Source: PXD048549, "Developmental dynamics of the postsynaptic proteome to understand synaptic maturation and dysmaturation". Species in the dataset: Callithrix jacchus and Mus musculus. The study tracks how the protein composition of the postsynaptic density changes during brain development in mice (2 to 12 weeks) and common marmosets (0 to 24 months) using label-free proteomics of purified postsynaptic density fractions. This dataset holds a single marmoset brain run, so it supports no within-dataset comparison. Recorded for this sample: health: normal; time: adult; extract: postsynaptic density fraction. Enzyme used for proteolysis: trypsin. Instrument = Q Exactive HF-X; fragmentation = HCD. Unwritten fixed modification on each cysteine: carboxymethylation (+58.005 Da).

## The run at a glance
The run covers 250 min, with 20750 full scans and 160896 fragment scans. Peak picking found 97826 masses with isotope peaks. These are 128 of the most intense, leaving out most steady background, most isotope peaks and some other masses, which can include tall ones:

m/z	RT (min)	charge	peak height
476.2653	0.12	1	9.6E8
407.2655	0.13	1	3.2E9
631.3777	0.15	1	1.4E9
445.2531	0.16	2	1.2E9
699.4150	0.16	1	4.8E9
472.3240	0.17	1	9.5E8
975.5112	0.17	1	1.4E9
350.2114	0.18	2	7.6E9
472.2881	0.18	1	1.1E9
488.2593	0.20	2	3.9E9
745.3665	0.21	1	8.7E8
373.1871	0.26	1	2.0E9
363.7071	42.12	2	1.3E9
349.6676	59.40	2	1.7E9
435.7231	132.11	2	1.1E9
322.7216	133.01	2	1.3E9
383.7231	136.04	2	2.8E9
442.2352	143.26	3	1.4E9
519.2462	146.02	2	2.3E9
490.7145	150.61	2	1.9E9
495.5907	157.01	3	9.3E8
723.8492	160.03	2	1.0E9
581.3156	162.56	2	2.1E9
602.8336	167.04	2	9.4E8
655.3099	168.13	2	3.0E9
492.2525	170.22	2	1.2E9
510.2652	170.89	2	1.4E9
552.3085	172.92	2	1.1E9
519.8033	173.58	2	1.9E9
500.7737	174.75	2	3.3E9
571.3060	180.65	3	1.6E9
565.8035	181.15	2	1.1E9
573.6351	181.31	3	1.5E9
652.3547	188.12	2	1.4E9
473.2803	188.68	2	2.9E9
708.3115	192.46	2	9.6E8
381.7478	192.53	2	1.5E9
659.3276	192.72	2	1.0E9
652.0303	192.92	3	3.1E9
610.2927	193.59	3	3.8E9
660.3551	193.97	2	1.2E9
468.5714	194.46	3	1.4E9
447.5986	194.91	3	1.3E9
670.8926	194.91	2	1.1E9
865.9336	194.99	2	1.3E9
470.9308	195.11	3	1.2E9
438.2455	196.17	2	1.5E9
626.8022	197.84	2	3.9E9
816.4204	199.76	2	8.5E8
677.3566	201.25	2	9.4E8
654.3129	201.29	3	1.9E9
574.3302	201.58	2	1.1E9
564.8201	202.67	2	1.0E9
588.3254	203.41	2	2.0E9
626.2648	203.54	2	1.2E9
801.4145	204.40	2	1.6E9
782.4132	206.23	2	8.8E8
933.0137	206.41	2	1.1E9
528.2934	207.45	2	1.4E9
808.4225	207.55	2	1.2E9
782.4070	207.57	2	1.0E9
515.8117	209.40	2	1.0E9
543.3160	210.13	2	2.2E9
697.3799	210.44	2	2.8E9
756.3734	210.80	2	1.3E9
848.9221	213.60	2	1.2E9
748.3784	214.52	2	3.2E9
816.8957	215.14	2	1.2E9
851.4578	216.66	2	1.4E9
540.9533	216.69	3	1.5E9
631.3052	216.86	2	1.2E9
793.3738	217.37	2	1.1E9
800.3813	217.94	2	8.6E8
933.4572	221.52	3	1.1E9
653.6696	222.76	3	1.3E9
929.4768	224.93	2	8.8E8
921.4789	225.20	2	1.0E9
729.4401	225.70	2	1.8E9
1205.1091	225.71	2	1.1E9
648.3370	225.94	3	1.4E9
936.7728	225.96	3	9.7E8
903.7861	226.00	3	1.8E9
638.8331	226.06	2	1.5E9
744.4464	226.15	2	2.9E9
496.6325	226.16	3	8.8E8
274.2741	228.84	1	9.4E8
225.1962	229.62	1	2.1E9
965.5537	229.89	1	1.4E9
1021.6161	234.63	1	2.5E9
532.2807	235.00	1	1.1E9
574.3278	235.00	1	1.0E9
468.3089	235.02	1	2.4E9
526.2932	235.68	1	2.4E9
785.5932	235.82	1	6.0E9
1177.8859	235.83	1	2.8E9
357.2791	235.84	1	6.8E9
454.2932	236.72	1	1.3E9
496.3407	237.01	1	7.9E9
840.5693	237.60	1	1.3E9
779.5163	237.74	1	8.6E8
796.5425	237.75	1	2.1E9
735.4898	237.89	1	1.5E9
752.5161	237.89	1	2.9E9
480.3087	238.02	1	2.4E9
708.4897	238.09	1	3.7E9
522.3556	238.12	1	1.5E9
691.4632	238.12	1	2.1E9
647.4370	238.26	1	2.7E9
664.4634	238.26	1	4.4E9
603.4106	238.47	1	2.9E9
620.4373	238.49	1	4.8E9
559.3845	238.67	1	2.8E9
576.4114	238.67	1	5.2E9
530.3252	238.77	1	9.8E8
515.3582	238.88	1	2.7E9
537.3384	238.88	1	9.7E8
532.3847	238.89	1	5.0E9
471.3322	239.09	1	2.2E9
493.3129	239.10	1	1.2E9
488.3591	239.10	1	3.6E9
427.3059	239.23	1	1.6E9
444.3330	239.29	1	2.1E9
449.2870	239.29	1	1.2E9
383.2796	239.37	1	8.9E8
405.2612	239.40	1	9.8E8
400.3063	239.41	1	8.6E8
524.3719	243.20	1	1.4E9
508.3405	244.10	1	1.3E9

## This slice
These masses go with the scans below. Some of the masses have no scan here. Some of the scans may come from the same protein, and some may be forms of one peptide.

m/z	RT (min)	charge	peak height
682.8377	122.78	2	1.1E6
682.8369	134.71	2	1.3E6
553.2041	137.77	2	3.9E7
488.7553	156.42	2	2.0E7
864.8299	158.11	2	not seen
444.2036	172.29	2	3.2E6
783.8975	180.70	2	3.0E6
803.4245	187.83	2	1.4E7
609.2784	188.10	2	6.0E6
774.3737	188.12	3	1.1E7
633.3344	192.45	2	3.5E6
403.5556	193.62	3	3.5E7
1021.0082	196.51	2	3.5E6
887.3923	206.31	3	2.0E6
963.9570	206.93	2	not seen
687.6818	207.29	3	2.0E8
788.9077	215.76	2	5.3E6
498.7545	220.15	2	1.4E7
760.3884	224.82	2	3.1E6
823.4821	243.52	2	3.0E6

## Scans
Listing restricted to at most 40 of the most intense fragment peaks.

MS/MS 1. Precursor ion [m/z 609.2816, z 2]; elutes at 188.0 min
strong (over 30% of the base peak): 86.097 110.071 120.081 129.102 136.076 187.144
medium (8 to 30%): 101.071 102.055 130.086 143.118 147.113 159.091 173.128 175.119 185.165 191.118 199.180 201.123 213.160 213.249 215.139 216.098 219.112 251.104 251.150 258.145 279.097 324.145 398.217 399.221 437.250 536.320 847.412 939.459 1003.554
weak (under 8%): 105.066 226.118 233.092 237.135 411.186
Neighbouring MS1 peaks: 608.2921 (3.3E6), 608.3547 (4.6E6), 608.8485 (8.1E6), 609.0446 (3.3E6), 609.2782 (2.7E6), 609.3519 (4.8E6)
Fragment annotation:
m/z 175.119: y1
m/z 437.250: y3
m/z 536.320: y4
m/z 939.459: y7
m/z 279.097: b2
m/z 251.104: a2
m/z 86.097: imm. L/I
m/z 102.055: imm. E
m/z 136.076: imm. Y
Peptide matches:
#1 YDECLVVYR (confidence 0.99)

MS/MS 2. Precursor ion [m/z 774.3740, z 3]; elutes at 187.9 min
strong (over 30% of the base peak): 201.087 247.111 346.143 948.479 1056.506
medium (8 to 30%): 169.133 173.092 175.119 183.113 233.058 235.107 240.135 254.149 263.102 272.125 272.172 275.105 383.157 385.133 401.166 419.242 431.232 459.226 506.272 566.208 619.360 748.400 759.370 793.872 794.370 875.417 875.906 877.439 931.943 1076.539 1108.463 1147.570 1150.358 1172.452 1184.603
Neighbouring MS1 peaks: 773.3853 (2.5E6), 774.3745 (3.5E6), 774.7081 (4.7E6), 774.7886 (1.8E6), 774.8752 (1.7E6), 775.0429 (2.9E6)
Fragment annotation:
m/z 175.119: y1
m/z 272.172: y2
m/z 759.370: y8
m/z 1056.506: y11
m/z 1184.603: y12
m/z 793.872: y16++
m/z 931.943: y18++
m/z 275.105: b2
m/z 346.143: b3
m/z 459.226: b4
m/z 247.111: a2
m/z 431.232: a4
m/z 233.058: int. CA
m/z 794.370: y16++ iso1
Peptide matches:
#1 LCALLYGDTEKPAEGGGSQTPR (confidence 0.90)
Probably mixed in: AEAEAQAEELSFPR (2+), giving b2 201.087, b3 272.125, b4 401.166, y3 419.242, y4 506.272, y5 619.360, y6 748.400, y7 877.439, y8 948.479, y9 1076.539, y10 1147.570

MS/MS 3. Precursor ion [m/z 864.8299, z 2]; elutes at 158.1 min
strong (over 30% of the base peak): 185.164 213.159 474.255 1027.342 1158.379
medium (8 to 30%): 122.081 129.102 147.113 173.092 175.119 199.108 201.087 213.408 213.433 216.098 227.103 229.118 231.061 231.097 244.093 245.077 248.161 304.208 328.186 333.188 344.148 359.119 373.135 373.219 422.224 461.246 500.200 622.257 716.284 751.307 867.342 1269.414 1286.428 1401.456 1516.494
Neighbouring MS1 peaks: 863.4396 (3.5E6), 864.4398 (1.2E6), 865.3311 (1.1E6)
Fragment annotation:
m/z 175.119: y1
m/z 333.188: y3
m/z 461.246: y4
m/z 622.257: y5
m/z 751.307: y6
m/z 1027.342: y8
m/z 1158.379: y9
m/z 1286.428: y10
m/z 1401.456: y11
m/z 1516.494: y12
m/z 213.159: b2
m/z 328.186: b3
m/z 1269.414: y10-NH3
m/z 185.164: a2
m/z 216.098: int. DQ-CO
m/z 229.118: int. LD
m/z 231.061: int. DD
m/z 244.093: int. DQ
m/z 245.077: int. DE
m/z 359.119: int. DDQ
Peptide matches:
#1 VLDDQMCDECQGTR (confidence 0.99)

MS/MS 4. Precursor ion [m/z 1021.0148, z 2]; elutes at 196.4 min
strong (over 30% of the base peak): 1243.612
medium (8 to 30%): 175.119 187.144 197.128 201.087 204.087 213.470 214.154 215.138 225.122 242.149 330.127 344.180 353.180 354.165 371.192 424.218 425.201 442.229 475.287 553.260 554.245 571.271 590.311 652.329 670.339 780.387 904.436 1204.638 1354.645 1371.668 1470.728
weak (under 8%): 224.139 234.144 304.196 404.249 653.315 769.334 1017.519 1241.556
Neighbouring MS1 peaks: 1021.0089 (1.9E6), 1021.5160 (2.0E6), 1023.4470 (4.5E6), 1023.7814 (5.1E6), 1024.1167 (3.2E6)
Fragment annotation:
m/z 234.144: y2
m/z 404.249: y4
m/z 475.287: y5
m/z 590.311: y6
m/z 904.436: y9
m/z 1017.519: y10
m/z 1243.612: y12
m/z 1371.668: y13
m/z 1470.728: y14
m/z 242.149: b2
m/z 371.192: b3
m/z 442.229: b4
m/z 571.271: b5
m/z 670.339: b6
m/z 1354.645: y13-NH3
m/z 224.139: b2-H2O
m/z 225.122: b2-NH3
m/z 353.180: b3-H2O
m/z 354.165: b3-NH3
m/z 424.218: b4-H2O
m/z 425.201: b4-NH3
m/z 553.260: b5-H2O
m/z 554.245: b5-NH3
m/z 652.329: b6-H2O
m/z 653.315: b6-NH3
m/z 780.387: b7-H2O
m/z 214.154: a2
m/z 201.087: int. EA
m/z 330.127: int. EAE
Peptide matches:
#1 QLEAEVQPEINAEDAGLSK (confidence 0.90)

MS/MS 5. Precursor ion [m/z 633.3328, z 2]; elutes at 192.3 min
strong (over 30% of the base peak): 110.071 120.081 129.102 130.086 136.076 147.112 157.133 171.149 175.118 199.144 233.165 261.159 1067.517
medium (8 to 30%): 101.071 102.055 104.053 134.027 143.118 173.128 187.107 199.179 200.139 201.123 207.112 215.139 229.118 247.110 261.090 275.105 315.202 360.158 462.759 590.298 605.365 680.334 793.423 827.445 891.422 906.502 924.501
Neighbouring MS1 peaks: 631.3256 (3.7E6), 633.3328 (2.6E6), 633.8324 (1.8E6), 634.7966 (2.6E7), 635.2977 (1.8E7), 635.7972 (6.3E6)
Fragment annotation:
m/z 147.112: y1
m/z 680.334: y6
m/z 793.423: y7
m/z 906.502: y8
m/z 1067.517: y9
m/z 199.144: b2
m/z 360.158: b3
m/z 129.102: y1-H2O
m/z 130.086: y1-NH3
m/z 171.149: a2
m/z 101.071: imm. Q
m/z 120.081: imm. F
Peptide matches:
#1 VVCLIQNGSFK (confidence 0.99)

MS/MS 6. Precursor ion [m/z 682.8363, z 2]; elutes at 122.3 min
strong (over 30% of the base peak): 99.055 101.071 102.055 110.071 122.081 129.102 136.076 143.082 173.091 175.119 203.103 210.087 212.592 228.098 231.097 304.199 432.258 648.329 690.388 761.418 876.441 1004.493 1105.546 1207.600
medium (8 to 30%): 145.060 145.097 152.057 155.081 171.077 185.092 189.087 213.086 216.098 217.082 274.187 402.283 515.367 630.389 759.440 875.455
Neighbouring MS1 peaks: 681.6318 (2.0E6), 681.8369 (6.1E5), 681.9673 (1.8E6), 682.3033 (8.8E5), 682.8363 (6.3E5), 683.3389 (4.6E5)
Fragment annotation:
m/z 175.119: y1
m/z 432.258: y4
m/z 648.329: y6
m/z 761.418: y7
m/z 876.441: y8
m/z 1004.493: y9
m/z 1105.546: y10
m/z 173.091: b2
m/z 155.081: b2-H2O
m/z 145.097: a2
m/z 101.071: imm. Q
m/z 102.055: imm. E
Peptide matches:
#1 ATSTQDLSEGISR (confidence 0.99)

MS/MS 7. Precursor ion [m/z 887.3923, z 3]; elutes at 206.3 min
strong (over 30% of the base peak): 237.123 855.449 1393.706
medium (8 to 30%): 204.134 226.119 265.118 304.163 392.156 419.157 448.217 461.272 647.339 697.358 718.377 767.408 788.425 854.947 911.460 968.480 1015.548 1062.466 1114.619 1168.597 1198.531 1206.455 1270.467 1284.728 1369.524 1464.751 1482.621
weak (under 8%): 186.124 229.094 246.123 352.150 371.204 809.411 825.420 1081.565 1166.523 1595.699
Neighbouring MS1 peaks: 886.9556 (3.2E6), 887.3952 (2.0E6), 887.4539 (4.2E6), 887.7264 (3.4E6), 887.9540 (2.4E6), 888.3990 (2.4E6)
Fragment annotation:
m/z 304.163: y2
m/z 1270.467: y10
m/z 1369.524: y11
m/z 1482.621: y12
m/z 1595.699: y13
m/z 1198.531: y20++
m/z 265.118: b2
m/z 352.150: b3
m/z 1166.523: y20-CH4SO++
m/z 237.123: a2
Peptide matches:
#1 TYSWDNAQVLLVGNKCDM[Oxidation]EDER (confidence 0.60)
#2 TYSWDNAQVILVGNKCDM[Oxidation]EDER (confidence 0.30)

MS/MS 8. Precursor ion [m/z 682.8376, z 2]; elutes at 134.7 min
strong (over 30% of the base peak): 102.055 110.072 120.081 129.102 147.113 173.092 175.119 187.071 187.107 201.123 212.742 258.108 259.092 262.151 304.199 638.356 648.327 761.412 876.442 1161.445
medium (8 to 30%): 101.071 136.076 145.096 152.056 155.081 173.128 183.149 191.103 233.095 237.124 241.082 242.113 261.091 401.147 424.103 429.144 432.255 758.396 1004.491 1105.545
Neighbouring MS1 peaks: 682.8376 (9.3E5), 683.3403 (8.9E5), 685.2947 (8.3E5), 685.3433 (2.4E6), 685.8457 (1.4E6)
The same precursor as scan 6, but 12 min later. Recurring here: that scan's b2, y1, y4, y6, y7, y8, y9 and y10.
Fragment annotation:
m/z 175.119: y1
m/z 262.151: y2
m/z 432.255: y4
m/z 648.327: y6
m/z 761.412: y7
m/z 876.442: y8
m/z 1004.491: y9
m/z 1105.545: y10
m/z 173.092: b2
m/z 155.081: b2-H2O
m/z 242.113: b3-H2O
m/z 145.096: a2
m/z 101.071: imm. Q
m/z 102.055: imm. E
Peptide matches:
#1 ATSTQDLSEGISR (confidence 0.99)

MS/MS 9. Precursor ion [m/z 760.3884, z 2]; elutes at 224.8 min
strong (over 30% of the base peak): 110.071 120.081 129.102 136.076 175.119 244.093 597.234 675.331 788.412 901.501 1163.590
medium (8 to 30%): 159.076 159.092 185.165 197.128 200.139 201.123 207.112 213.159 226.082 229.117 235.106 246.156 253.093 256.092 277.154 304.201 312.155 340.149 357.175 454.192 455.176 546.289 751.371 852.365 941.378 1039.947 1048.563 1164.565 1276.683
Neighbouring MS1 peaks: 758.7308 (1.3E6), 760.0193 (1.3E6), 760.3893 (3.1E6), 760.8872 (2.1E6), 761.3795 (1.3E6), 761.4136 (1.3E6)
Fragment annotation:
m/z 175.119: y1
m/z 546.289: y4
m/z 675.331: y5
m/z 788.412: y6
m/z 901.501: y7
m/z 1048.563: y8
m/z 1163.590: y9
m/z 1276.683: y10
m/z 244.093: b2
m/z 357.175: b3
m/z 226.082: b2-H2O
m/z 340.149: b3-NH3
m/z 454.192: b4-H2O
m/z 455.176: b4-NH3
m/z 751.371: p-H2O++
m/z 201.123: int. DI-CO
m/z 229.117: int. DI
m/z 120.081: imm. F
Peptide matches:
#1 QDIDFLIEEIER (confidence 0.99)

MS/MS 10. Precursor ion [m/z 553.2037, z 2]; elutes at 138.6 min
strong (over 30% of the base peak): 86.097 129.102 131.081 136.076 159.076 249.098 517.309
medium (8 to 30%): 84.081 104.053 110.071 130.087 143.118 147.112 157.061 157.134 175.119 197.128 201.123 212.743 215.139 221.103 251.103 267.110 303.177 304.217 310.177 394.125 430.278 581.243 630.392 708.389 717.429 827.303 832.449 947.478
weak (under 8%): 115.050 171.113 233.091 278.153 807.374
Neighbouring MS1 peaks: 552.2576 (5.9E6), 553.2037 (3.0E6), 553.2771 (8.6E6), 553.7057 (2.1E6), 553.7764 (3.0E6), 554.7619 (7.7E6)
Fragment annotation:
m/z 147.112: y1
m/z 278.153: y2
m/z 581.243: y5
m/z 827.303: y7
m/z 394.125: b3
m/z 129.102: y1-H2O
m/z 130.087: y1-NH3
m/z 251.103: a2
m/z 84.081: imm. K-NH3
m/z 104.053: imm. M
m/z 136.076: imm. Y
Peptide matches:
#1 YDDMAACMK (confidence 0.99)

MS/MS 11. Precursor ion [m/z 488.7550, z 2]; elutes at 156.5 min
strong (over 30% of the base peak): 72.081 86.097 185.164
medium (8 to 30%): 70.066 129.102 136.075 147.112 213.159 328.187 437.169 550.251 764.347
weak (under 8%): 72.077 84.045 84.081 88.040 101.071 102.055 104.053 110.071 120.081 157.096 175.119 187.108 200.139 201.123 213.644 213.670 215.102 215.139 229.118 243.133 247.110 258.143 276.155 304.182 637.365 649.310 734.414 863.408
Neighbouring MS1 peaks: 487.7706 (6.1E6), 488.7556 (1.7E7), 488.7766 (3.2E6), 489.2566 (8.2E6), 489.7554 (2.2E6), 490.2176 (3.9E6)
Fragment annotation:
m/z 147.112: y1
m/z 276.155: y2
m/z 437.169: y3
m/z 550.251: y4
m/z 764.347: y6
m/z 863.408: y7
m/z 213.159: b2
m/z 328.187: b3
m/z 129.102: y1-H2O
m/z 258.143: y2-H2O
m/z 185.164: a2
m/z 187.108: int. VD-CO
m/z 215.102: int. VD
m/z 72.081: imm. V
m/z 84.045: imm. E-H2O
m/z 84.081: imm. K-NH3
m/z 86.097: imm. L/I
m/z 88.040: imm. D
m/z 102.055: imm. E
Peptide matches:
#1 LVDVICEK (confidence 0.99)

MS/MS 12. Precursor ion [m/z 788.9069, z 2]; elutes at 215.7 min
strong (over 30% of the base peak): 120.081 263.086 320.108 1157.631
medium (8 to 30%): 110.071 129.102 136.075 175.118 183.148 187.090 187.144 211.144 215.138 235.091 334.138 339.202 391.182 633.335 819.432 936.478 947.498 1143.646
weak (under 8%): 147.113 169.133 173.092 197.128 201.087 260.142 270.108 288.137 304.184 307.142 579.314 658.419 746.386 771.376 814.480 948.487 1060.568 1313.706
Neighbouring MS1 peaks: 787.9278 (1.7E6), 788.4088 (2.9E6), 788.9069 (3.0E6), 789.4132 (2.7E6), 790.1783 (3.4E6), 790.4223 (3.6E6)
Fragment annotation:
m/z 175.118: y1
m/z 658.419: y6
m/z 819.432: y7
m/z 947.498: y8
m/z 1060.568: y9
m/z 1157.631: y10
m/z 579.314: y10++
m/z 1313.706: y12
m/z 263.086: b2
m/z 320.108: b3
m/z 235.091: a2
m/z 169.133: int. VP-CO
m/z 183.148: int. PL-CO
m/z 197.128: int. VP
m/z 211.144: int. PL
m/z 288.137: int. MGV
m/z 339.202: int. PLQ
Peptide matches:
#1 MMGVPLQCSALLVR isolated at M+1 (confidence 0.99)

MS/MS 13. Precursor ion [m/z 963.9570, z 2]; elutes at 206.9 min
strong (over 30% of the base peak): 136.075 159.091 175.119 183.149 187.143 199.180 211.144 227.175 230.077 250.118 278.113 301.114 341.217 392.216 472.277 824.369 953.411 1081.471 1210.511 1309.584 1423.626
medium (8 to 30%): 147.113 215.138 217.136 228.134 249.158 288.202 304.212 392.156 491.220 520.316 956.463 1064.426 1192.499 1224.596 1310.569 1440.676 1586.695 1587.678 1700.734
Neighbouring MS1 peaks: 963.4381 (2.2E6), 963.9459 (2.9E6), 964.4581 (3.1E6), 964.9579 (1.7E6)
Fragment annotation:
m/z 175.119: y1
m/z 288.202: y2
m/z 824.369: y6
m/z 953.411: y7
m/z 1081.471: y8
m/z 1210.511: y9
m/z 1309.584: y10
m/z 1423.626: y11
m/z 1586.695: y12
m/z 1700.734: y13
m/z 227.175: b2
m/z 341.217: b3
m/z 1192.499: y9-H2O
m/z 199.180: a2
m/z 228.134: int. IN
m/z 250.118: int. NY-CO
m/z 278.113: int. NY
m/z 392.156: int. NYN
m/z 136.075: imm. Y
Peptide matches:
#1 IINYNVEQECNNFLR (confidence 0.99)

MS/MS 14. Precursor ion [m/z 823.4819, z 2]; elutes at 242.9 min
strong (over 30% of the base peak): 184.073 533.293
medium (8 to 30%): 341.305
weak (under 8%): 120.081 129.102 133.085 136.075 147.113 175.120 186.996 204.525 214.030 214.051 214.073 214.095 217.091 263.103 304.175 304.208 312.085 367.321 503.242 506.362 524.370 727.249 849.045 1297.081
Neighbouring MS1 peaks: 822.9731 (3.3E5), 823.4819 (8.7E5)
Fragment annotation: nothing assigned
Peptide matches: no peptide assigned

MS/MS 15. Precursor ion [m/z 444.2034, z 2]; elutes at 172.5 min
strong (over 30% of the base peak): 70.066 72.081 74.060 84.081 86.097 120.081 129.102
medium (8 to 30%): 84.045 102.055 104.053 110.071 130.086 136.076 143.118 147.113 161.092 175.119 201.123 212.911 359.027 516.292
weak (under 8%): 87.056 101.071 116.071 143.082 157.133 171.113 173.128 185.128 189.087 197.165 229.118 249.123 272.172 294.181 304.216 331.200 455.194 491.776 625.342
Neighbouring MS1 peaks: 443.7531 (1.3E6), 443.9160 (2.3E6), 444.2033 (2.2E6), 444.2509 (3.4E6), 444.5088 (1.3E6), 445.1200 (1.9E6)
Fragment annotation:
m/z 147.113: y1
m/z 294.181: y2
m/z 455.194: y3
m/z 189.087: b2
m/z 129.102: y1-H2O
m/z 130.086: y1-NH3
m/z 74.060: a1
m/z 161.092: a2
m/z 84.081: imm. K-NH3
m/z 86.097: imm. L/I
m/z 104.053: imm. M
m/z 120.081: imm. F
Peptide matches:
#1 TSMLCFK (confidence 0.98)

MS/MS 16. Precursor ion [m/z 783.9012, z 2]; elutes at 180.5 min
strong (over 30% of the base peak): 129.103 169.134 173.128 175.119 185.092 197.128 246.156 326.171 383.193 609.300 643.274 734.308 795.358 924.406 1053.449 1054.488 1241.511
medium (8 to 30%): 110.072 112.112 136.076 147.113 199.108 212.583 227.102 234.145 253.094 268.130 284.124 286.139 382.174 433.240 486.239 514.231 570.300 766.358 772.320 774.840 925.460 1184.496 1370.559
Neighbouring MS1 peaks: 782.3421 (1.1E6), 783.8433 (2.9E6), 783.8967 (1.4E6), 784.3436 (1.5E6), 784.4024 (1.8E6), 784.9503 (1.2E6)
Fragment annotation:
m/z 147.113: y1
m/z 433.240: y4
m/z 570.300: y5
m/z 185.092: b2
m/z 286.139: b3
m/z 129.103: y1-H2O
m/z 268.130: b3-H2O
m/z 382.174: b4-H2O
m/z 110.072: imm. H
Peptide matches:
#1 [Acetyl]-AATNLENQLHSAQK (confidence 0.90)

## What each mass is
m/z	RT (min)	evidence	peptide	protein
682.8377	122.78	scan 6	ATSTQDLSEGISR	AKAP5
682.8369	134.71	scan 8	ATSTQDLSEGISR	AKAP5
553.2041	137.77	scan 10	YDDMAACMK	YWHAZ
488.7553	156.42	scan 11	LVDVICEK	Rab3a
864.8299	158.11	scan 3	VLDDQMCDECQGTR	Cpeb3
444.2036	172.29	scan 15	TSMLCFK	AKAP5
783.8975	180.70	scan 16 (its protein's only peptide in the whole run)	[Acetyl]-AATNLENQLHSAQK	Ccdc92 (rests on one peptide)
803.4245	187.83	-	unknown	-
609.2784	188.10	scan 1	YDECLVVYR	SRP72
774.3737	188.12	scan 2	LCALLYGDTEKPAEGGGSQTPR	GAD2
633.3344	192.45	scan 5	VVCLIQNGSFK	SRP72
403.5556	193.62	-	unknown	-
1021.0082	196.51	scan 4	QLEAEVQPEINAEDAGLSK	AKAP5
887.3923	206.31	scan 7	TYSWDNAQVLLVGNKCDM[Oxidation]EDER (I or L uncertain)	Rab3a
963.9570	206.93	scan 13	IINYNVEQECNNFLR	WASH complex subunit 5 (U3DDN4)
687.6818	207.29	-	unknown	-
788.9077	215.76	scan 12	MMGVPLQCSALLVR isolated at M+1	GAD2
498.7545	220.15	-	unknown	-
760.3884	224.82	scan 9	QDIDFLIEEIER	GAD2
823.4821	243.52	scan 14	unknown	-

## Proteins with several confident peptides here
- Scans 1 and 5: 2 peptides of Signal recognition particle subunit SRP72 (SRP72, U3CLM3). These scans cover residues 52-62 and 125-133 of its 671 residues.
- Scans 2, 9 and 12: 3 peptides of Glutamate decarboxylase 2 (GAD2, U3DV66). These scans cover residues 44-65, 397-410 and 569-580 of its 585 residues.
- Scans 4, 6, 8 and 15: 3 peptides of A-kinase anchor protein 5 (AKAP5, F7GXY9). These scans cover residues 32-38, 100-118 and 176-188 of its 426 residues.
- Scans 7 and 11: 2 peptides of Ras-related protein Rab-3A (Rab3a, P63011, Mus musculus). These scans cover residues 122-143 and 179-186 of its 220 residues.